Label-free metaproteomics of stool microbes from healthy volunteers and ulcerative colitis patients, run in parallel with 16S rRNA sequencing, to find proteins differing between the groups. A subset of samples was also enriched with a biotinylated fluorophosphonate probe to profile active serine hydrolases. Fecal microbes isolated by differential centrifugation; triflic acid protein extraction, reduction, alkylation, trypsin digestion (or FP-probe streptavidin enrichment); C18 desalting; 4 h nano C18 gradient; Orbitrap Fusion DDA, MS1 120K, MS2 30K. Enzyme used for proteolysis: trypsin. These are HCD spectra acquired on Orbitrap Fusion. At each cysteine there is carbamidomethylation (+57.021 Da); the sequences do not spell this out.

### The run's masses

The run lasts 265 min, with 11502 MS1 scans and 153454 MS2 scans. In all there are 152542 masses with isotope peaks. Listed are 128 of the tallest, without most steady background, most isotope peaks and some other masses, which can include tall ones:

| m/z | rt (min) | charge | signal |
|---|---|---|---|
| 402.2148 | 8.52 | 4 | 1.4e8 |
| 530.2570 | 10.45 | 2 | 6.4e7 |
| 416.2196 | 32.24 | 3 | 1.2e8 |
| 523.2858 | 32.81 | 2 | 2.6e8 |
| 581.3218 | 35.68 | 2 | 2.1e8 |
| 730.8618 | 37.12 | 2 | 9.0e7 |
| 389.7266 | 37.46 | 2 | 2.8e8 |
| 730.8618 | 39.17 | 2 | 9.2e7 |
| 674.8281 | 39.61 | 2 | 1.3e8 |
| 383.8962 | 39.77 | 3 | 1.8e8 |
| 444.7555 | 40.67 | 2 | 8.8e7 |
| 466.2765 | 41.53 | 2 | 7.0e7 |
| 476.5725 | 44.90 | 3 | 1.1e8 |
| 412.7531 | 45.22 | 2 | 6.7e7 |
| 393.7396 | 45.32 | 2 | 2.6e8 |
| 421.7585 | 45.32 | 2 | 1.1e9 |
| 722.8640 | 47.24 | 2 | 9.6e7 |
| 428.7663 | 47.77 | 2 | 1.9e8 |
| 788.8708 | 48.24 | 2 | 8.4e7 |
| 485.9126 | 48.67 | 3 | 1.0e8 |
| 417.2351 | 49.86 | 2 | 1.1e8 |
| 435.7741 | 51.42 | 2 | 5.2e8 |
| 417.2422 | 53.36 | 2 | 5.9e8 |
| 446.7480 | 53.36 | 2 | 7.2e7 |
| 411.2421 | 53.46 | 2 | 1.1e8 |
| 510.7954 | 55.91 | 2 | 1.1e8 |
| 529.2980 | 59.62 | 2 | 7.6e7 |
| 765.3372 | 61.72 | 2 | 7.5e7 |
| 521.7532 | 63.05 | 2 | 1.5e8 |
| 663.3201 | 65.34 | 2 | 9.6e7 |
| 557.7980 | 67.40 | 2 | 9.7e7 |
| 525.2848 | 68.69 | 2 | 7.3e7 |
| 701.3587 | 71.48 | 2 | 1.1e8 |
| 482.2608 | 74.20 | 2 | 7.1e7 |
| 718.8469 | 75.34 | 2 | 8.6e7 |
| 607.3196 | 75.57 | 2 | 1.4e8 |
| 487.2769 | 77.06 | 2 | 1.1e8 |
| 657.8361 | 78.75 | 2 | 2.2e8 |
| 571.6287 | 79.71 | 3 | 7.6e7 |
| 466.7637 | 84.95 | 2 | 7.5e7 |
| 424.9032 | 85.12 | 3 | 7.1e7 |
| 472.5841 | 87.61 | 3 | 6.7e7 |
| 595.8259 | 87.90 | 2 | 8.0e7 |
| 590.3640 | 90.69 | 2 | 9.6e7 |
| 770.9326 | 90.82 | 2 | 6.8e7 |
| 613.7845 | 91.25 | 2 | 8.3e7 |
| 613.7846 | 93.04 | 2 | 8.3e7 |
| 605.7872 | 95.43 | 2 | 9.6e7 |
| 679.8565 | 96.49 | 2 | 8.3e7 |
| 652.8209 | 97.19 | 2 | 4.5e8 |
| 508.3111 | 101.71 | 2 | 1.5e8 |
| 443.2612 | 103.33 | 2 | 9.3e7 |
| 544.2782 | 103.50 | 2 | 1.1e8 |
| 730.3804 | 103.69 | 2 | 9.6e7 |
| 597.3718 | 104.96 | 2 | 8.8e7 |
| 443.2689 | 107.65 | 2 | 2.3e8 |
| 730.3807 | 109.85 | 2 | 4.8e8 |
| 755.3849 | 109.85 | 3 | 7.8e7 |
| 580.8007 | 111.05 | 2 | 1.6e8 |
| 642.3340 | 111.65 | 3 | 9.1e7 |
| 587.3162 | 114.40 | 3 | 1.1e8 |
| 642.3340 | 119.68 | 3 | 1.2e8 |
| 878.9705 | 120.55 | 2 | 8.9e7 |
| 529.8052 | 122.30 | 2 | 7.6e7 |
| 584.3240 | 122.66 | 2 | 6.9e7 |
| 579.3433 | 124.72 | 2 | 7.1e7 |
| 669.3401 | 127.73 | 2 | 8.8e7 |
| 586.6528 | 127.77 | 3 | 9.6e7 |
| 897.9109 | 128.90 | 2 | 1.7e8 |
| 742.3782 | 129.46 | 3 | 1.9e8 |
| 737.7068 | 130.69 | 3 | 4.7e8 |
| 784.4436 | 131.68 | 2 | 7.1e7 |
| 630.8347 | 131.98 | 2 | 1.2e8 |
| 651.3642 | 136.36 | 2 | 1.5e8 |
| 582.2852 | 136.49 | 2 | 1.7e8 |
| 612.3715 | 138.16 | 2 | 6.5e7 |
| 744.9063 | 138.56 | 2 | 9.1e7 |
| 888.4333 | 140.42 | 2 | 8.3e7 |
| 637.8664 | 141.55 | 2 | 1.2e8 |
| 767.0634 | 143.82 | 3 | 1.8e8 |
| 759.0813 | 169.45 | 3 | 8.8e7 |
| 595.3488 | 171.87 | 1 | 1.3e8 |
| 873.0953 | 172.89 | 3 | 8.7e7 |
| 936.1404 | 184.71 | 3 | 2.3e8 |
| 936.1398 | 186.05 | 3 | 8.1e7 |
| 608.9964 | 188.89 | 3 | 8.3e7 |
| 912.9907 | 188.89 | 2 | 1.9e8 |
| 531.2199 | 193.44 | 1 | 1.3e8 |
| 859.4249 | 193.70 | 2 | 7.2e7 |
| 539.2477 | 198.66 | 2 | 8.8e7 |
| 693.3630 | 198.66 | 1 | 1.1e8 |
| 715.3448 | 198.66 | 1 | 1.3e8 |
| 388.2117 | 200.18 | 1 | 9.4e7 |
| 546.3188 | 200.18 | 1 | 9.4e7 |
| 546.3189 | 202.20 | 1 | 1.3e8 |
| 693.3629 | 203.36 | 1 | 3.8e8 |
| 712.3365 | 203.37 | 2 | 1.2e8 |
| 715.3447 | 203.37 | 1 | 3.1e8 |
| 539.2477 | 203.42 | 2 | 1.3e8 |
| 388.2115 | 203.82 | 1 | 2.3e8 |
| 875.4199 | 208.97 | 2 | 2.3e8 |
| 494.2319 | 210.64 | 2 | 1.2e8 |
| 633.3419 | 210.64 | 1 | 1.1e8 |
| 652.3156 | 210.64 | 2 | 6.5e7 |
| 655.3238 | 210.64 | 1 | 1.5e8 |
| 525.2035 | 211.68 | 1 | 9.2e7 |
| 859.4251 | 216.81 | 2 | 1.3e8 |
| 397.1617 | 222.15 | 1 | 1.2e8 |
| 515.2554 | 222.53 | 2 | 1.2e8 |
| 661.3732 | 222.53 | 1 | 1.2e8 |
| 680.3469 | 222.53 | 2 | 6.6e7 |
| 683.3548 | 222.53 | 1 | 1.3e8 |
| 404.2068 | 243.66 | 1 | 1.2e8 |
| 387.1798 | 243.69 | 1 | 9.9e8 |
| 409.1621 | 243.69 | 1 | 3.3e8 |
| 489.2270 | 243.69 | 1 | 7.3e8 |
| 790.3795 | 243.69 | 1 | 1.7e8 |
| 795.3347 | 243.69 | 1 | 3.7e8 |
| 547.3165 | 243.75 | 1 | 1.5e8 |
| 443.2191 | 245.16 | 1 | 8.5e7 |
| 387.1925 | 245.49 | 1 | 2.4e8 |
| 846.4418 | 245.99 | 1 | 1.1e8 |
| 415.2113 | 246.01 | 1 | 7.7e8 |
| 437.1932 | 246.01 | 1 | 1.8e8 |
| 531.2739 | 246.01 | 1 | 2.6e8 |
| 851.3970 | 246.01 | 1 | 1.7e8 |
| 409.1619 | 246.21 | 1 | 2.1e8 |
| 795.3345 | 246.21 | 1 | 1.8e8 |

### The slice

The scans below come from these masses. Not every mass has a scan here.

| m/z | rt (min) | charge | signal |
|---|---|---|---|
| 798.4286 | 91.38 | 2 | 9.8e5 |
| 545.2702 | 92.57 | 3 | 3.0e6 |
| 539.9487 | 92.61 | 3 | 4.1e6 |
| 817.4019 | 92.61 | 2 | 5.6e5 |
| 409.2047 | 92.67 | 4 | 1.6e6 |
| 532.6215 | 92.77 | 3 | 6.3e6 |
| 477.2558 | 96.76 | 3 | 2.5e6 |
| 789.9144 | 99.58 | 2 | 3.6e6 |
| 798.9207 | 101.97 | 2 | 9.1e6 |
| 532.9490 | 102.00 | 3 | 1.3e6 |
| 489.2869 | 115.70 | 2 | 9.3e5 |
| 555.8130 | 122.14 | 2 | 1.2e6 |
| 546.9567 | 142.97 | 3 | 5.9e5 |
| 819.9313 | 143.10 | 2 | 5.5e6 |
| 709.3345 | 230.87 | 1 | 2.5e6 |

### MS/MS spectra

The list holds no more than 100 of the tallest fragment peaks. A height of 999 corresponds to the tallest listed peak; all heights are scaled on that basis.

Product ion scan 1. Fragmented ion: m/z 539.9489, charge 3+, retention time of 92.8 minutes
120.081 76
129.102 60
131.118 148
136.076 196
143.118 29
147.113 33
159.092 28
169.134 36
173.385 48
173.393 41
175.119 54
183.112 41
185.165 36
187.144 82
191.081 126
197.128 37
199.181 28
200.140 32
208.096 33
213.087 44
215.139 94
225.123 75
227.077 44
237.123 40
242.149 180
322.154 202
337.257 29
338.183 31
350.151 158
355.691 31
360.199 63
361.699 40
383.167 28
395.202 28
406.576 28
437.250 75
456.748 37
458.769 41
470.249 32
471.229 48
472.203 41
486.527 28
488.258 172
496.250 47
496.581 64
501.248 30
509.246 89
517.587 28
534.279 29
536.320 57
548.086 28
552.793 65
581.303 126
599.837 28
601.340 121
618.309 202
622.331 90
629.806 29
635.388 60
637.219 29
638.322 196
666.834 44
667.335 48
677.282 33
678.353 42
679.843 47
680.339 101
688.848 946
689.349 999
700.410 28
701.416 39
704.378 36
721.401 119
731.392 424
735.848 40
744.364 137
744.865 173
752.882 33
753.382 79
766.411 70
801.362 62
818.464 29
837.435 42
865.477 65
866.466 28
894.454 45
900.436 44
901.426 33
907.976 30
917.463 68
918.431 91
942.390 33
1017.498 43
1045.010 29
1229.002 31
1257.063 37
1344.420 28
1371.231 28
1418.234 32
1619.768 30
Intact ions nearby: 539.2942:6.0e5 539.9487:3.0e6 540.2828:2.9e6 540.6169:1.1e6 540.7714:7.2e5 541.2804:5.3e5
Peak identities: 175.119: y1, 225.123: b2-NH3, 242.149: b2, 360.199: y3, 470.249: y4-H2O, 471.229: y4-NH3, 488.258: y4, 496.250: b5-H2O, 534.279: precursor-NH3³⁺, 552.793: y10²⁺, 581.303: y11²⁺, 601.340: y5, 629.806: y12-NH3²⁺, 638.322: y12²⁺, 667.335: b7-NH3, 679.843: y13-H2O²⁺, 680.339: y13-NH3²⁺, 688.848: y13²⁺, 689.349: y13²⁺ M+1, 700.410: y6, 744.364: y14-NH3²⁺, 744.865: y14-NH3²⁺ M+1, 752.882: y14²⁺, 918.431: b9, 1017.498: b10
Best candidate: LQTNGAVPDVLQQGR + a sodium ion in place of a proton (+21.982 Da) (site open)
How sure: highly likely, 90%
Other possibilities: none found

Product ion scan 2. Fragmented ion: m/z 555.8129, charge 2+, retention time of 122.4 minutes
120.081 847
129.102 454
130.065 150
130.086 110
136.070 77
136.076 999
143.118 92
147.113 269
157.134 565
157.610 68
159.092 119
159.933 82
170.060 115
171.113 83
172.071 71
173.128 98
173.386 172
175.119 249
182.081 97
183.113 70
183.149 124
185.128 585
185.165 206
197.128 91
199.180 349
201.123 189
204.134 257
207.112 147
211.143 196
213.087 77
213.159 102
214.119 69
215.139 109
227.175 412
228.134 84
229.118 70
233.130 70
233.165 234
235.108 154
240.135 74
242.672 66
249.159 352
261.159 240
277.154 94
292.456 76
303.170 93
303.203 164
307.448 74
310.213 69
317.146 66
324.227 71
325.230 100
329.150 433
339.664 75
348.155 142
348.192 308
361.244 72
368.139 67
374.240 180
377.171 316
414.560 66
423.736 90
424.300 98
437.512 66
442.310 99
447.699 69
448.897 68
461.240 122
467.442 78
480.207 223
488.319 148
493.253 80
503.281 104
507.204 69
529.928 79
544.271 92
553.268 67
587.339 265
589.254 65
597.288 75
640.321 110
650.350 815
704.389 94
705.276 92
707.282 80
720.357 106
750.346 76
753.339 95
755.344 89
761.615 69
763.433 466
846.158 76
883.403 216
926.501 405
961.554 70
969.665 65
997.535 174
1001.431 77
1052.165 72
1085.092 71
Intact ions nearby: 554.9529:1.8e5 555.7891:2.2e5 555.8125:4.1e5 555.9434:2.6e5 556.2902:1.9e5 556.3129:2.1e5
Peak identities: 120.081: imm(F), 129.102: y1-H2O, 130.086: y1-NH3, 136.076: imm(Y), 147.113: y1, 157.134: a2, 185.128: b2, 204.134: y2, 228.134: int(AVG), 303.203: y3, 348.155: int(FEA), 348.192: b3, 374.240: y4, 461.240: int(LFEA), 503.281: y5, 553.268: int(YLFE), 650.350: y6, 763.433: y7, 926.501: y8, 997.535: y9
Best candidate: IAYLFEAVGK
How sure: almost certain, 99%
Other possibilities: none found

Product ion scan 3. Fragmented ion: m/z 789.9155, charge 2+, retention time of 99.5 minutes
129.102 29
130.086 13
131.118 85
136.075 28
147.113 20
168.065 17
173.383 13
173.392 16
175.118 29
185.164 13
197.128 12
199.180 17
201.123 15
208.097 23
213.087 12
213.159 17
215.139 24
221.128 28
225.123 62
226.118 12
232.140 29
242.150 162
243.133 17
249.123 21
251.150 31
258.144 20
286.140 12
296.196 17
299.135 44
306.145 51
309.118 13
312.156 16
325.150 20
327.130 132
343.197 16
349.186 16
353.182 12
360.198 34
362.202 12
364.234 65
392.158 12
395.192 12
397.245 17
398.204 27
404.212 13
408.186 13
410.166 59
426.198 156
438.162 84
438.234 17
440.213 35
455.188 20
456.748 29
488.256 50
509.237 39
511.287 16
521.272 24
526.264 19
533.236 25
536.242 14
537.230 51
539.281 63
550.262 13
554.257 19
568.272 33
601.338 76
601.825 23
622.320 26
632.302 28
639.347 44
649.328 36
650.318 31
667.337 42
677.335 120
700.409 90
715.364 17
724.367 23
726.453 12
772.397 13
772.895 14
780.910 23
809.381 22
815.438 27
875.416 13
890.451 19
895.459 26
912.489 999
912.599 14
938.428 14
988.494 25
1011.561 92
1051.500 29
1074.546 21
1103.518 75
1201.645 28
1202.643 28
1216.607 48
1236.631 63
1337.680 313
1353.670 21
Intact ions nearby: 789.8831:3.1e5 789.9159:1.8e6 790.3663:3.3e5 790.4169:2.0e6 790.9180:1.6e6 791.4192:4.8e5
Compared with scan 1, this peptide measures about 39.01 Da lighter. Recurring here: scan 1's b2, y1, y3, y4, y5 and y6.
Peak identities: 175.118: y1, 185.164: int(VL-CO), 197.128: int(VP), 213.087: int(PD), 213.159: int(VL), 225.123: b2-NH3, 232.140: y2, 242.150: b2, 309.118: int(QTN(-nh3)-H2O), 312.156: int(VPD), 325.150: int(N(-nh3)GAV), 327.130: int(QTN(-nh3)), 343.197: b3, 360.198: y3, 440.213: b4, 456.748: y8²⁺, 488.256: y4, 550.262: b6-H2O, 568.272: b6, 601.338: y5, 639.347: a7, 649.328: b7-H2O, 650.318: b7-NH3, 667.337: b7, 700.409: y6, 724.367: y14-H2O²⁺, 780.910: precursor-H2O²⁺, 815.438: y7, 895.459: y8-NH3, 912.489: y8, 1011.561: y9, 1074.546: b11-NH3, 1236.631: y12, 1337.680: y13
Best candidate: LQTN(-nh3)GAVPDVLQQGR
How sure: more likely than not, 75%
Other possibilities: another sequence or form (less likely, 25%)

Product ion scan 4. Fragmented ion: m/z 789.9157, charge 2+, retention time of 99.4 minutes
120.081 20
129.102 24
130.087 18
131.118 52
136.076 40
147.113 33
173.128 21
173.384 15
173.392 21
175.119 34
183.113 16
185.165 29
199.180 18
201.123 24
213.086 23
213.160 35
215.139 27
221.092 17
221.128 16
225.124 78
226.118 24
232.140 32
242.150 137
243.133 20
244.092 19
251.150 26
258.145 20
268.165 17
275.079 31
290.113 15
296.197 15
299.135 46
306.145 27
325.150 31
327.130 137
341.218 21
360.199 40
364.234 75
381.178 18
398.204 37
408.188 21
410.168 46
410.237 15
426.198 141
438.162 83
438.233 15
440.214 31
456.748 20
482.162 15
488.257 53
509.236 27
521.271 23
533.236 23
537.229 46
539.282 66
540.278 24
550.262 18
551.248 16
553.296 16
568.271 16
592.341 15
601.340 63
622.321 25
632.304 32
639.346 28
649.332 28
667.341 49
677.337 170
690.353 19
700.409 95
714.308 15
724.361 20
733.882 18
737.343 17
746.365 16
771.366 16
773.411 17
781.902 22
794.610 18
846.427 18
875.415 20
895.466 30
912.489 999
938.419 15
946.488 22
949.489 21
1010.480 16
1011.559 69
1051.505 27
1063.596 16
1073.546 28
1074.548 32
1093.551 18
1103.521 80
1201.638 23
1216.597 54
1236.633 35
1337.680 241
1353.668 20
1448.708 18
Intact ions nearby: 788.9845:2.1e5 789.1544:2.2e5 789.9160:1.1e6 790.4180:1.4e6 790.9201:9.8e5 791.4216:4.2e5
Compared with scan 1, this peptide measures about 39.01 Da lighter. Recurring here: scan 1's b2, y1, y3, y4, y5 and y6.
Peak identities: 175.119: y1, 185.165: int(VL-CO), 213.086: int(PD), 213.160: int(VL), 225.124: b2-NH3, 232.140: y2, 242.150: b2, 268.165: int(AVP), 325.150: int(N(-nh3)GAV), 327.130: int(QTN(-nh3)), 341.218: int(VLQ), 360.199: y3, 440.214: b4, 456.748: y8²⁺, 488.257: y4, 540.278: a6, 550.262: b6-H2O, 551.248: b6-NH3, 553.296: int(PDVLQ), 568.271: b6, 601.340: y5, 639.346: a7, 649.332: b7-H2O, 667.341: b7, 700.409: y6, 724.361: y14-H2O²⁺, 895.466: y8-NH3, 912.489: y8, 1011.559: y9, 1074.548: b11-NH3, 1236.633: y12, 1337.680: y13, 1448.708: y14-NH3
Best candidate: LQTN(-nh3)GAVPDVLQQGR
How sure: more likely than not, 75%
Other possibilities: another sequence or form (less likely, 25%)

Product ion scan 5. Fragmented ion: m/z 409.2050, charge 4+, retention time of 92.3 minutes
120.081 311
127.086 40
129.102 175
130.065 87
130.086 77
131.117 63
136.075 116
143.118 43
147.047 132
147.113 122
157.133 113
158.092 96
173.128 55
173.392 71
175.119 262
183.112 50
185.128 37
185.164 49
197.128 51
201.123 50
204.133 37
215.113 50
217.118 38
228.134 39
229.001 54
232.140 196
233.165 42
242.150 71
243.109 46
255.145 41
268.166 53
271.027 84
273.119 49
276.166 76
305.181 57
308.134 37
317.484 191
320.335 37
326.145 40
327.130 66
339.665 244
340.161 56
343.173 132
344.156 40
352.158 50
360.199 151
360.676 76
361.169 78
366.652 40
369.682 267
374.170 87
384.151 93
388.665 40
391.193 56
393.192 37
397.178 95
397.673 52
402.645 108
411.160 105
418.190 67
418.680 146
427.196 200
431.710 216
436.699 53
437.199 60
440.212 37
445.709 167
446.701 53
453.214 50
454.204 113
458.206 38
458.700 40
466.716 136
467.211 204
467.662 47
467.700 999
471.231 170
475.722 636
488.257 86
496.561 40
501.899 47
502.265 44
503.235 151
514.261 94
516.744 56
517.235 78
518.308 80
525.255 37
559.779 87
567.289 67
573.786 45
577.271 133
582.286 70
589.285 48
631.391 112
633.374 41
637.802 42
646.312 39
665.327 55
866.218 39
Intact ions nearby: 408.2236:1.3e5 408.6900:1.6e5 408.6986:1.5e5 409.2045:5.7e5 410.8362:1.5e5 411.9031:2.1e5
Relative to scan 1, the neutral mass is about 15.97 Da heavier. Shared peaks include that scan's b2, y1, y3 and y4. Shifted by that mass, divided by the ion's charge: scan 1's y11²⁺ to 589.285, y12²⁺ to 646.312.
Peak identities: 158.092: y1-NH3, 175.119: y1, 215.113: y2-NH3, 228.134: int(GAV), 232.140: y2, 242.150: b2, 243.109: int(NGA), 268.166: int(AVP), 273.119: int(TNG), 326.145: int(QTN-H2O), 343.173: y3-NH3, 344.156: int(QTN), 360.199: y3, 418.190: y7-H2O²⁺, 418.680: y7-NH3²⁺, 427.196: y7²⁺, 440.212: b4-NH3, 466.716: y8-H2O²⁺, 467.211: y8-NH3²⁺, 471.231: y4-NH3, 475.722: y8²⁺, 488.257: y4, 514.261: b5, 516.744: y9-NH3²⁺, 525.255: y9²⁺, 567.289: b6-H2O, 589.285: y11²⁺, 646.312: y12²⁺
Best candidate: LQTNGAVPDVLQQGR, carrying a calcium ion in place of two protons (+37.947 Da) at an undetermined site
How sure: highly likely, 90%
Other possibilities: none found

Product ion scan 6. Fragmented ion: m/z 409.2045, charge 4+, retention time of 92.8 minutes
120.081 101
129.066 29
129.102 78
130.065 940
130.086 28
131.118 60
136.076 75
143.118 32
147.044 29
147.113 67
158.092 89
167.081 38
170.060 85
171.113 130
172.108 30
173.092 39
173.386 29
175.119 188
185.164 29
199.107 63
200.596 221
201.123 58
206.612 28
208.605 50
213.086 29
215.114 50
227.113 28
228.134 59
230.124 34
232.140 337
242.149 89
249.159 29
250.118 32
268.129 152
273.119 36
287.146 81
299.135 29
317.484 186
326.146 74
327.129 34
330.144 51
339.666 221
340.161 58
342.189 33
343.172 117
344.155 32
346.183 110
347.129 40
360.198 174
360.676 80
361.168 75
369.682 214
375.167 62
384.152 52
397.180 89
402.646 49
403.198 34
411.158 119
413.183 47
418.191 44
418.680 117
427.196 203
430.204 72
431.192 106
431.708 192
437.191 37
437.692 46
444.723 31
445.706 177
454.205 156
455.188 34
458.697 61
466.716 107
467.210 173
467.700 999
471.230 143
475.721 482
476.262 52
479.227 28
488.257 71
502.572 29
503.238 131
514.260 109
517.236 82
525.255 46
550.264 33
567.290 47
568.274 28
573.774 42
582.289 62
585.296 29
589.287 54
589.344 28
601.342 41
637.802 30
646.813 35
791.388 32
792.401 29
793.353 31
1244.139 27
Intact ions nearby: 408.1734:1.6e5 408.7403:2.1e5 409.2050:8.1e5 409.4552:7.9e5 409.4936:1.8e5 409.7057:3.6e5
Same precursor as scan 5 and at about the same time. Shared peaks include scan 5's y1, y2, y3, y4, y7²⁺, y8²⁺, y9²⁺ and y11²⁺.
Peak identities: 158.092: y1-NH3, 175.119: y1, 215.114: y2-NH3, 228.134: int(GAV), 232.140: y2, 242.149: b2, 273.119: int(TNG), 326.146: int(QTN-H2O), 342.189: y3-H2O, 343.172: y3-NH3, 344.155: int(QTN), 360.198: y3, 418.191: y7-H2O²⁺, 418.680: y7-NH3²⁺, 427.196: y7²⁺, 466.716: y8-H2O²⁺, 467.210: y8-NH3²⁺, 471.230: y4-NH3, 475.721: y8²⁺, 488.257: y4, 514.260: b5, 525.255: y9²⁺, 567.290: b6-H2O, 568.274: b6-NH3, 585.296: b6, 589.287: y11²⁺, 601.342: y5
Best candidate: LQTNGAVPDVLQQGR and a calcium ion in place of two protons (+37.947 Da), position not fixed by the fragments
How sure: highly likely, 90%
Other possibilities: none found

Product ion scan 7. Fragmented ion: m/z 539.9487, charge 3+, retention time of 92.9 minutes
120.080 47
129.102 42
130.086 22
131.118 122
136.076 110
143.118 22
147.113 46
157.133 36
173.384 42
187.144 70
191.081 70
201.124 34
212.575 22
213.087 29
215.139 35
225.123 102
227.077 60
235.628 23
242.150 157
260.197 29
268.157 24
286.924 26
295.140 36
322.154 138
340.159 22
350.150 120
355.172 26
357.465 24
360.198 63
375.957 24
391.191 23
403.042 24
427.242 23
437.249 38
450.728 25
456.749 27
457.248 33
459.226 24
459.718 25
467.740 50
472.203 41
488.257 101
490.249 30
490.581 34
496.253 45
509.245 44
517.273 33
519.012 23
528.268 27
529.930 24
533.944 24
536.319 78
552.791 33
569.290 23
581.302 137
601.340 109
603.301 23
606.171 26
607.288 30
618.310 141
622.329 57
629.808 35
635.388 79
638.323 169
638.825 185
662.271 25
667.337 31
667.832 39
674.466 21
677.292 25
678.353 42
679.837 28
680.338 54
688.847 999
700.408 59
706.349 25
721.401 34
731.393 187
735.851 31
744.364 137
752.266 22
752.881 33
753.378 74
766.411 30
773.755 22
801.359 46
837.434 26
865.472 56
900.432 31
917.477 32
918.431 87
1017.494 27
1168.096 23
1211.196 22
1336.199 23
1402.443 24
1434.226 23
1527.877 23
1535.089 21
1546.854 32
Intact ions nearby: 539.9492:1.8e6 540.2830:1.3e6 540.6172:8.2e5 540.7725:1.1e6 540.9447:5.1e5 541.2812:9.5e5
Same precursor as scan 1 and at about the same time. Shared peaks include that scan's y4, y5, y6, y10²⁺, y11²⁺, y12²⁺, y13²⁺ and y14²⁺.
Peak identities: 225.123: b2-NH3, 242.150: b2, 360.198: y3, 459.226: y8-NH3²⁺, 467.740: y8²⁺, 488.257: y4, 496.253: b5-H2O, 517.273: y9²⁺, 533.944: precursor-H2O³⁺, 552.791: y10²⁺, 581.302: y11²⁺, 601.340: y5, 629.808: y12-NH3²⁺, 638.323: y12²⁺, 638.825: y12²⁺ M+1, 667.337: b7-NH3, 679.837: y13-H2O²⁺, 680.338: y13-NH3²⁺, 688.847: y13²⁺, 700.408: y6, 744.364: y14-NH3²⁺, 752.881: y14²⁺, 918.431: b9, 1017.494: b10
Best candidate: LQTNGAVPDVLQQGR, carrying a sodium ion in place of a proton (+21.982 Da) at an undetermined site
How sure: highly likely, 90%
Other possibilities: none found

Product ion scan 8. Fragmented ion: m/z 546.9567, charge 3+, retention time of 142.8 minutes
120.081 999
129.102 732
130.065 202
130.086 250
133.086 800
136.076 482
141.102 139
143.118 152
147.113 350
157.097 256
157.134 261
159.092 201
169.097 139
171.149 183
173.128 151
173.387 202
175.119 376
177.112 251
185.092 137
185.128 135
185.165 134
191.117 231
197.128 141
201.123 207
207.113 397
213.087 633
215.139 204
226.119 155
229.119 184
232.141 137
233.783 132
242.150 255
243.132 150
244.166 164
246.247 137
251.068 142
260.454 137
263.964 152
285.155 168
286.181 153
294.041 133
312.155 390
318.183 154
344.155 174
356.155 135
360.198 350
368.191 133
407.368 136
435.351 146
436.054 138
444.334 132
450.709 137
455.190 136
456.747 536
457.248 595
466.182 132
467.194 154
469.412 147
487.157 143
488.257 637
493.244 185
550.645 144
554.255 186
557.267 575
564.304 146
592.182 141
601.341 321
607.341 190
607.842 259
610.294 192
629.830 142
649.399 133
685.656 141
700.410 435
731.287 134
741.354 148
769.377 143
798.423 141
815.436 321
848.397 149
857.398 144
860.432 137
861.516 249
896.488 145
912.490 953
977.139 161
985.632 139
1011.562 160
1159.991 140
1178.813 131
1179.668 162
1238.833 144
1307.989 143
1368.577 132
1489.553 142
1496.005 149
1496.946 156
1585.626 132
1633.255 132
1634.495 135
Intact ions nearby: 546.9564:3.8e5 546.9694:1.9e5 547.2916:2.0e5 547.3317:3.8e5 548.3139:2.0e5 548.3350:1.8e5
Relative to scan 5, the neutral mass is about 5.06 Da heavier. Shared peaks include scan 5's y1, y2, y3 and y4.
Peak identities: 129.102: a1, 157.097: b1, 175.119: y1, 232.141: y2, 285.155: b2, 312.155: int(VPD), 344.155: int(QTN), 360.198: y3, 368.191: b3-H2O, 456.747: y8²⁺, 457.248: y8²⁺ M+1, 488.257: y4, 557.267: b5, 601.341: y5, 610.294: b6-H2O, 700.410: y6, 815.436: y7, 912.490: y8, 1011.562: y9
Best candidate: (carb)-LQTNGAVPDVLQQGR
How sure: highly likely, 90%
Other possibilities: none found

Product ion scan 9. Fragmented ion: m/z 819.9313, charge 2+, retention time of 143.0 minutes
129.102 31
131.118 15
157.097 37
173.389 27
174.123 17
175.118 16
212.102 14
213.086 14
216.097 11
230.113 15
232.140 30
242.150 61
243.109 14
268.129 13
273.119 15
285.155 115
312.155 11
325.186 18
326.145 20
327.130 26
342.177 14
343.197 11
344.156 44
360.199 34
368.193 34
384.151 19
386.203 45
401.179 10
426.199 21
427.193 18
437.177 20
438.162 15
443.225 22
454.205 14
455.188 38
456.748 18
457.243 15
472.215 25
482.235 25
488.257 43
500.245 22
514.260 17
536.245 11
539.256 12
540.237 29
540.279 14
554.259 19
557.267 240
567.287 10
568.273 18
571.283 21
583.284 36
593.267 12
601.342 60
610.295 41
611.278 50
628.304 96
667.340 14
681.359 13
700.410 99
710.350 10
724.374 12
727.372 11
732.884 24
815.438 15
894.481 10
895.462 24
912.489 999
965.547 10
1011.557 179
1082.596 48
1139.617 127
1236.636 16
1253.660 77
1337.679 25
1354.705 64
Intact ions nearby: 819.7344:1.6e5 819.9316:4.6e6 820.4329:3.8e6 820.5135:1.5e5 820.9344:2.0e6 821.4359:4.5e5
Same neutral mass as scan 8, at another charge and at about the same time. The peaks in common include scan 8's y3, y4, y5, y6, y7, y8, y8²⁺ and y9.
Peak identities: 129.102: a1, 157.097: b1, 175.118: y1, 212.102: int(QT-H2O), 213.086: int(PD), 216.097: int(TN), 230.113: int(QT), 232.140: y2, 242.150: int(LQ), 243.109: int(NGA), 268.129: b2-NH3, 273.119: int(TNG), 285.155: b2, 312.155: int(VPD), 325.186: int(GAVP), 326.145: int(QTN-H2O), 342.177: int(NGAV), 344.156: int(QTN), 360.199: y3, 368.193: b3-H2O, 386.203: b3, 401.179: int(QTNG), 456.748: y8²⁺, 482.235: b4-H2O, 488.257: y4, 500.245: b4, 539.256: b5-H2O, 540.237: b5-NH3, 557.267: b5, 601.342: y5, 610.295: b6-H2O, 611.278: b6-NH3, 628.304: b6, 681.359: int(PDVLQQ), 700.410: y6, 710.350: b7-NH3, 727.372: b7, 732.884: y14-H2O²⁺, 815.438: y7, 894.481: y8-H2O, 895.462: y8-NH3, 912.489: y8, 1011.557: y9, 1082.596: y10, 1139.617: y11, 1236.636: y12-NH3, 1253.660: y12, 1337.679: y13-NH3, 1354.705: y13
Best candidate: (carb)-LQTNGAVPDVLQQGR
How sure: more likely than not, 65%
Other possibilities: another sequence or form (less likely, 35%)

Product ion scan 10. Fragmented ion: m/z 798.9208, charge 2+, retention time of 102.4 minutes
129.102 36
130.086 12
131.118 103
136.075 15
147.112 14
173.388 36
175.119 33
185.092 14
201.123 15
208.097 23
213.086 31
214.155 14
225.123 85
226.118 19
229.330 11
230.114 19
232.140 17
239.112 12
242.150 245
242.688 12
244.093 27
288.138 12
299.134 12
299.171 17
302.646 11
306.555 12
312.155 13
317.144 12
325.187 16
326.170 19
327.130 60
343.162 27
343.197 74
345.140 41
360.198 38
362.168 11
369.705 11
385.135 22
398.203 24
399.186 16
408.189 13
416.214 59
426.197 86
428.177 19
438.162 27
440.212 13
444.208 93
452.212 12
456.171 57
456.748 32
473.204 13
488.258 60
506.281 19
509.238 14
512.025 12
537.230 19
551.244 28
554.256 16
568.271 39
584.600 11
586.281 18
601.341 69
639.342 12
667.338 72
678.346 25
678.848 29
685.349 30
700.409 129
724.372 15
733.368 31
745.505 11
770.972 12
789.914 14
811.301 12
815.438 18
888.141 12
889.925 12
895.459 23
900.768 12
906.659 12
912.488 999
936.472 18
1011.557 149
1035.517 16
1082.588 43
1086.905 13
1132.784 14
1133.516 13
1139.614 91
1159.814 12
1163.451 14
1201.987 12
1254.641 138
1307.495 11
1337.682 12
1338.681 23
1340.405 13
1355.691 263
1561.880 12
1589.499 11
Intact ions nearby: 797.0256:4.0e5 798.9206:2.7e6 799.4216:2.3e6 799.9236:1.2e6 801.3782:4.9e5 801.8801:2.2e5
Against scan 7, the neutral mass is about 21.00 Da lighter. The peaks in common include that scan's b2, y3, y4, y5 and y6. Shifted by that mass, divided by the ion's charge: that scan's y13²⁺ to 678.346.
Peak identities: 175.119: y1, 185.092: int(PD-CO), 213.086: int(PD), 214.155: a2, 225.123: b2-NH3, 230.114: int(QT), 232.140: y2, 242.150: b2, 244.093: int(N(deam)GA), 312.155: int(VPD), 325.187: b3-H2O, 326.170: b3-NH3, 327.130: int(QTN(deam)-H2O), 343.162: int(N(deam)GAV), 343.197: b3, 345.140: int(QTN(deam)), 360.198: y3, 440.212: b4-H2O, 456.748: y8²⁺, 488.258: y4, 506.281: y9²⁺, 568.271: b6-H2O, 586.281: b6, 601.341: y5, 667.338: b7-H2O, 678.346: y13²⁺, 678.848: y13²⁺ M+1, 685.349: b7, 700.409: y6, 733.368: y14-H2O²⁺, 789.914: precursor-H2O²⁺, 815.438: y7, 895.459: y8-NH3, 912.488: y8, 1011.557: y9, 1082.588: y10, 1139.614: y11, 1254.641: y12, 1337.682: y13-H2O, 1355.691: y13
Best candidate: LQTN(deam)GAVPDVLQQGR
How sure: almost certain, 99%
Other possibilities: none found

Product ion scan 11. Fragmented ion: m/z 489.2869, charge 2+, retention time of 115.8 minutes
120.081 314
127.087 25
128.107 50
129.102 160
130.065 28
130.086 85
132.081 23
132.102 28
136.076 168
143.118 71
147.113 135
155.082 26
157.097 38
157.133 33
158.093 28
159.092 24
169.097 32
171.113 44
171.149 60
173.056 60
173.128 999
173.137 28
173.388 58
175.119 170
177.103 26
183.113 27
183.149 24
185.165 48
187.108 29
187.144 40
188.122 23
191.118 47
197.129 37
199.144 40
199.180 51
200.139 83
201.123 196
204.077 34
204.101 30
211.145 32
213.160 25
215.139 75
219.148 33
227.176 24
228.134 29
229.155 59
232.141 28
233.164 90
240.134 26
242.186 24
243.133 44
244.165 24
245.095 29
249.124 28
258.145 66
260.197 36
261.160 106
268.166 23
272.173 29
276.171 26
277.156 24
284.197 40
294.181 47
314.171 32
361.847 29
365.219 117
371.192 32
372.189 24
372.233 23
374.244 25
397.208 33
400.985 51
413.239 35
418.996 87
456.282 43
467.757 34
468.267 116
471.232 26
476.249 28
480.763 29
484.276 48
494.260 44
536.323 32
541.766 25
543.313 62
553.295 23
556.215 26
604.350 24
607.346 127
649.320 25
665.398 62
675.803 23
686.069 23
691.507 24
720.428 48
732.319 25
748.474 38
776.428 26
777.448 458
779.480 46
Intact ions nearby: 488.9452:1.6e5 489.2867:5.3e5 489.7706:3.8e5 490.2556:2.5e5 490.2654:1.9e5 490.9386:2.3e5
Peak identities: 120.081: imm(F), 129.102: y1-H2O, 130.086: y1-NH3, 143.118: int(IG-CO), 147.113: y1, 171.113: int(IG), 173.128: a2, 183.113: b2-H2O, 199.180: int(II-CO), 201.123: b2, 215.139: int(IE-CO), 227.176: int(II), 240.134: b3-H2O, 243.133: int(IE), 258.145: b3, 276.171: y2-H2O, 277.156: y2-NH3, 284.197: int(IGI), 294.181: y2, 314.171: int(IEA), 365.219: y3, 413.239: int(GIIE), 476.249: y4-H2O, 494.260: y4, 607.346: y5, 720.428: y6, 777.448: y7
Best candidate: SIGIIEAFK
How sure: almost certain, 99%
Other possibilities: none found

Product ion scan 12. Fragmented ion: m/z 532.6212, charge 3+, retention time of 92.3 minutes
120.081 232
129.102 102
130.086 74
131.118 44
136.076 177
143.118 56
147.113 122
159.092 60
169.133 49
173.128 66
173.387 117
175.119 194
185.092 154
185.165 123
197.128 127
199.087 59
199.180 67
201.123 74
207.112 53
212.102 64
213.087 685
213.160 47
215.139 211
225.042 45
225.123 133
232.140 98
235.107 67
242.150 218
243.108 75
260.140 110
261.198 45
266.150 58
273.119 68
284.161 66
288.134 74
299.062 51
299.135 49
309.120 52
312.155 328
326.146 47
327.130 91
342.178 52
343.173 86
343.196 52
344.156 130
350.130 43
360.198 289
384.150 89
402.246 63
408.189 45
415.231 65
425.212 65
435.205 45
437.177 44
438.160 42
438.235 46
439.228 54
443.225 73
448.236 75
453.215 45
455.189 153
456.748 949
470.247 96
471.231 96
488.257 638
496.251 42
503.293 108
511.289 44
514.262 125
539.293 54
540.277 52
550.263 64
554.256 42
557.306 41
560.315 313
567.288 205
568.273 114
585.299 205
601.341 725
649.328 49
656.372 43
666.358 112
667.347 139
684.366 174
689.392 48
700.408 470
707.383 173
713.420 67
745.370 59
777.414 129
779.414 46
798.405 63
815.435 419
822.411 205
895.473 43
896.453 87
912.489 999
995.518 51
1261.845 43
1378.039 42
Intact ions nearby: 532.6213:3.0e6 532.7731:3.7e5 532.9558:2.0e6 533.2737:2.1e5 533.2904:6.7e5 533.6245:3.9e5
Compared with scan 10, the neutral mass is about 0.99 Da lighter. Recurring here: scan 10's y2, y3, y4, y5, y6, y7, y8 and y8²⁺. Moved by the same mass: scan 10's b6 to 585.299, b7 to 684.366.
Peak identities: 169.133: int(VP-CO), 175.119: y1, 185.092: int(PD-CO), 185.165: int(VL-CO), 197.128: int(VP), 213.087: int(PD), 213.160: int(VL), 225.123: b2-NH3, 232.140: y2, 242.150: b2, 243.108: int(NGA), 273.119: int(TNG), 312.155: int(VPD), 326.146: int(QTN-H2O), 342.178: int(NGAV), 343.173: y3-NH3, 343.196: b3, 344.156: int(QTN), 360.198: y3, 439.228: b4-H2O, 448.236: y8-NH3²⁺, 456.748: y8²⁺, 470.247: y4-H2O, 471.231: y4-NH3, 488.257: y4, 496.251: b5-H2O, 514.262: b5, 557.306: a6, 567.288: b6-H2O, 568.273: b6-NH3, 585.299: b6, 601.341: y5, 656.372: a7, 666.358: b7-H2O, 667.347: b7-NH3, 684.366: b7, 700.408: y6, 798.405: y7-NH3, 815.435: y7, 896.453: b9, 912.489: y8, 995.518: b10
Best candidate: LQTNGAVPDVLQQGR
How sure: almost certain, 99%
Other possibilities: none found

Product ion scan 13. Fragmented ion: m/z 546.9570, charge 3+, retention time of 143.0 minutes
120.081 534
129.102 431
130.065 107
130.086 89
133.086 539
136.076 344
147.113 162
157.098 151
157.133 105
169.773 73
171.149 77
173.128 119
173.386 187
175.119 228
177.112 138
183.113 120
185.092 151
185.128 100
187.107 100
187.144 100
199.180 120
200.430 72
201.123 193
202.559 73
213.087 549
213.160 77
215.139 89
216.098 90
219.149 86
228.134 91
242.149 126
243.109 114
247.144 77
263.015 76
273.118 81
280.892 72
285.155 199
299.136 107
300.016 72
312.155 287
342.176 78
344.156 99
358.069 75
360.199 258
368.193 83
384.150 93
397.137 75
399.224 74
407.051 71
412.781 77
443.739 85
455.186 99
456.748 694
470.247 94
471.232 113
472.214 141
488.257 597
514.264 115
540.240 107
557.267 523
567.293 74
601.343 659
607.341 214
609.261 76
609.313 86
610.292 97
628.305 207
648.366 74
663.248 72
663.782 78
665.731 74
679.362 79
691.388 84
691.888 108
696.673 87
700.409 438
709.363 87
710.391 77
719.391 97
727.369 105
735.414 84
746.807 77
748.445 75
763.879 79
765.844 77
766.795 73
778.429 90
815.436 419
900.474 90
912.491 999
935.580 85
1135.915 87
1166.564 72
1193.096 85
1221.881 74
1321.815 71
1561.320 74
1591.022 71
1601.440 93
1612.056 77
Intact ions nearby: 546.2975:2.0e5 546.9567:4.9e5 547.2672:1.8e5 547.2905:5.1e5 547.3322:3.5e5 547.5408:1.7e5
Same precursor as scan 8 and at about the same time. Recurring here: that scan's y1, y3, y4, y5, y6, y7, y8 and y8²⁺.
Peak identities: 129.102: a1, 157.098: b1, 175.119: y1, 185.092: int(PD-CO), 213.087: int(PD), 213.160: int(VL), 216.098: int(TN), 228.134: int(GAV), 242.149: int(LQ), 243.109: int(NGA), 273.118: int(TNG), 285.155: b2, 312.155: int(VPD), 342.176: int(NGAV), 344.156: int(QTN), 360.199: y3, 368.193: b3-H2O, 456.748: y8²⁺, 470.247: y4-H2O, 471.232: y4-NH3, 488.257: y4, 540.240: b5-NH3, 557.267: b5, 601.343: y5, 610.292: b6-H2O, 628.305: b6, 700.409: y6, 709.363: b7-H2O, 727.369: b7, 815.436: y7, 912.491: y8
Best candidate: (carb)-LQTNGAVPDVLQQGR
How sure: highly likely, 85%
Other possibilities: another sequence or form (less likely, 15%)

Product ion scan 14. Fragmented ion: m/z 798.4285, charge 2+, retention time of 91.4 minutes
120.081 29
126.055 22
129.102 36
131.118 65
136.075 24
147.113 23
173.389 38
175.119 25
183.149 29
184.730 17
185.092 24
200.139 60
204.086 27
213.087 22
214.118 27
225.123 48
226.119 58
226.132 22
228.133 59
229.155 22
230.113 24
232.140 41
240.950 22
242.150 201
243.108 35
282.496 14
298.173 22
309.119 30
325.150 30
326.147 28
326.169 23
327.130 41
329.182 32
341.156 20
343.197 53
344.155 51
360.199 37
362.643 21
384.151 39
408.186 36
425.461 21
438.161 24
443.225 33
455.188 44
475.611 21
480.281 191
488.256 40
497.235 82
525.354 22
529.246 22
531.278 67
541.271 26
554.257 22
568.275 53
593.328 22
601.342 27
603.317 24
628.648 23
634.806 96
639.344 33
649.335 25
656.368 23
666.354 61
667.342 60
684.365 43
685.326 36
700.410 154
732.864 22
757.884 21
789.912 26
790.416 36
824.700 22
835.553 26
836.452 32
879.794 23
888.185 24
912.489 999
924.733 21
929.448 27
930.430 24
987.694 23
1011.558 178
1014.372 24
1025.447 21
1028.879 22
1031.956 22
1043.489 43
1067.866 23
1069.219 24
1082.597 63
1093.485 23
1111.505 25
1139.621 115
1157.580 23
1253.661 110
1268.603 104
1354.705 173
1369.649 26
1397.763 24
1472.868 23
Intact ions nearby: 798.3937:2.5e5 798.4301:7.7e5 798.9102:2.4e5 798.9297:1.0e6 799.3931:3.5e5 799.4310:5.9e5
Same neutral mass as scan 12, at another charge. The peaks in common include scan 12's b7, y1, y2, y3, y4, y5, y6 and y8.
Peak identities: 175.119: y1, 185.092: int(PD-CO), 213.087: int(PD), 225.123: b2-NH3, 228.133: int(GAV), 230.113: int(QT), 232.140: y2, 242.150: b2, 243.108: int(NGA), 326.147: int(QTN-H2O), 326.169: b3-NH3, 343.197: b3, 344.155: int(QTN), 360.199: y3, 488.256: y4, 497.235: b5-NH3, 568.275: b6-NH3, 601.342: y5, 656.368: a7, 666.354: b7-H2O, 667.342: b7-NH3, 684.365: b7, 700.410: y6, 789.912: precursor-NH3²⁺, 790.416: precursor-NH3²⁺ M+1, 912.489: y8, 1011.558: y9, 1082.597: y10, 1139.621: y11, 1253.661: y12, 1354.705: y13
Best candidate: LQTNGAVPDVLQQGR
How sure: almost certain, 99%
Other possibilities: none found

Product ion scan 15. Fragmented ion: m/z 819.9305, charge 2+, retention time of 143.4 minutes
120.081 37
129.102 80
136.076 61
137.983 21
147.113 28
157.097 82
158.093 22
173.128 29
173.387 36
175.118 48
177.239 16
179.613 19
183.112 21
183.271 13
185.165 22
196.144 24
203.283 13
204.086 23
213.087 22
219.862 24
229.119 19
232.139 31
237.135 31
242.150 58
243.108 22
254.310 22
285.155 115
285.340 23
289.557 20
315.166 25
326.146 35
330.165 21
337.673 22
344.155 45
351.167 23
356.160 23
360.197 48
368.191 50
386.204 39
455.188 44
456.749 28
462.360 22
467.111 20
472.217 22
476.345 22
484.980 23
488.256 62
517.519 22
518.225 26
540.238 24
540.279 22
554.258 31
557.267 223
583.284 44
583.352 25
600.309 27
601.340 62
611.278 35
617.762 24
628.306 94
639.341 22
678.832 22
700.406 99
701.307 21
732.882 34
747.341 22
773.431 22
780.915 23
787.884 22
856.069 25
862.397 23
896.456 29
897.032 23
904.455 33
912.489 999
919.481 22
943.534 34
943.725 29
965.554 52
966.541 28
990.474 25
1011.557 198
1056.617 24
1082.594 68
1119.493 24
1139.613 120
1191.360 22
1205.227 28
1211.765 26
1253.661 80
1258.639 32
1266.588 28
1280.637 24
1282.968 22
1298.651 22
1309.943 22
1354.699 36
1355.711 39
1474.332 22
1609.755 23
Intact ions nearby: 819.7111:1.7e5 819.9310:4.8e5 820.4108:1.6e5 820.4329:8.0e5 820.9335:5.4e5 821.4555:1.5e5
The same neutral mass as scan 8, at another charge. Shared peaks include scan 8's y2, y3, y4, y5, y6, y8, y8²⁺ and y9.
Peak identities: 129.102: a1, 157.097: b1, 158.093: y1-NH3, 175.118: y1, 213.087: int(PD), 232.139: y2, 242.150: int(LQ), 243.108: int(NGA), 285.155: b2, 326.146: int(QTN-H2O), 344.155: int(QTN), 360.197: y3, 368.191: b3-H2O, 386.204: b3, 456.749: y8²⁺, 488.256: y4, 540.238: b5-NH3, 557.267: b5, 600.309: a6, 601.340: y5, 611.278: b6-NH3, 628.306: b6, 700.406: y6, 732.882: y14-H2O²⁺, 912.489: y8, 1011.557: y9, 1082.594: y10, 1139.613: y11, 1253.661: y12, 1354.699: y13, 1355.711: y13 M+1
Best candidate: (carb)-LQTNGAVPDVLQQGR
How sure: highly likely, 90%
Other possibilities: none found

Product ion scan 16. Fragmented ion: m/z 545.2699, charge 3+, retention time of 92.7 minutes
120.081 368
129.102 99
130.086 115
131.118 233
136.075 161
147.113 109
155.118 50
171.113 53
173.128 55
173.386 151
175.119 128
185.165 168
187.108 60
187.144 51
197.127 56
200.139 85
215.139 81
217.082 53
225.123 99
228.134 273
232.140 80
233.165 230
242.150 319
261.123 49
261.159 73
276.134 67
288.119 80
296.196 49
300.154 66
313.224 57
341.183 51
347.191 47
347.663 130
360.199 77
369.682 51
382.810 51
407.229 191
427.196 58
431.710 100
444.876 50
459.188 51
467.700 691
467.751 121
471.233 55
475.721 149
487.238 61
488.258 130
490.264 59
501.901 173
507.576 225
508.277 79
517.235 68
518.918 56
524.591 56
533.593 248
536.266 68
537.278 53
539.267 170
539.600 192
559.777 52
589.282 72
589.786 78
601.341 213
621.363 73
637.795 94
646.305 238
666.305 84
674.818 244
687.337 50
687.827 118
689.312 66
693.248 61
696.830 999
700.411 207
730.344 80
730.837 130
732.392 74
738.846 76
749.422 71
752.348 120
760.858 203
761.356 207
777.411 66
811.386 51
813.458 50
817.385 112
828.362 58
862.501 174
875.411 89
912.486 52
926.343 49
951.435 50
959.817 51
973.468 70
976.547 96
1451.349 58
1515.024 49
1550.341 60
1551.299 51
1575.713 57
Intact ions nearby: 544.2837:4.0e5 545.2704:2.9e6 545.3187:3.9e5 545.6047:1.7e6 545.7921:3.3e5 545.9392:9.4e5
Same neutral mass as scan 6, at another charge and at about the same time. Shared peaks include that scan's y1, y2, y3, y4, y5, y7²⁺, y8²⁺ and y11²⁺.
Peak identities: 175.119: y1, 225.123: b2-NH3, 228.134: int(GAV), 232.140: y2, 242.150: b2, 360.199: y3, 427.196: y7²⁺, 471.233: y4-NH3, 475.721: y8²⁺, 488.258: y4, 507.576: y14³⁺, 539.267: precursor-H2O³⁺, 539.600: precursor-NH3³⁺, 589.282: y11²⁺, 589.786: y11²⁺ M+1, 601.341: y5, 637.795: y12-NH3²⁺, 646.305: y12²⁺, 687.827: y13-H2O²⁺, 696.830: y13²⁺, 700.411: y6, 752.348: y14-NH3²⁺, 760.858: y14²⁺, 761.356: y14²⁺ M+1
Best candidate: LQTNGAVPDVLQQGR with a calcium ion in place of two protons (+37.947 Da) (unlocalised)
How sure: highly likely, 90%
Other possibilities: none found

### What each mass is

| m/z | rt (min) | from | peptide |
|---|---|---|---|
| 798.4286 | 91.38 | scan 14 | LQTNGAVPDVLQQGR |
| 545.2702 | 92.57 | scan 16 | LQTNGAVPDVLQQGR, carrying a calcium ion in place of two protons (+37.947 Da) at an undetermined site |
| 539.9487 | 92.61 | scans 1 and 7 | LQTNGAVPDVLQQGR plus a sodium ion in place of a proton (+21.982 Da), site not determined |
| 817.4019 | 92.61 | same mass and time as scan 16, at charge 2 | LQTNGAVPDVLQQGR with a calcium ion in place of two protons (+37.947 Da) (unlocalised) |
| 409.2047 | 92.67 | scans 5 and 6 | LQTNGAVPDVLQQGR + a calcium ion in place of two protons (+37.947 Da) (site open) |
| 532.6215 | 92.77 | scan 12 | LQTNGAVPDVLQQGR |
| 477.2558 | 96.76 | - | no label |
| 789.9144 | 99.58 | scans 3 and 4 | LQTN(-nh3)GAVPDVLQQGR (uncertain) |
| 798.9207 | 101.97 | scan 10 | LQTN(deam)GAVPDVLQQGR |
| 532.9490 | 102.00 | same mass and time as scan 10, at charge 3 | LQTN(deam)GAVPDVLQQGR |
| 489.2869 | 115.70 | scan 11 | SIGIIEAFK |
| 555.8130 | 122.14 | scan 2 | IAYLFEAVGK |
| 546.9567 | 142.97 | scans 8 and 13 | (carb)-LQTNGAVPDVLQQGR |
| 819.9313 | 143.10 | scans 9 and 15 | (carb)-LQTNGAVPDVLQQGR |
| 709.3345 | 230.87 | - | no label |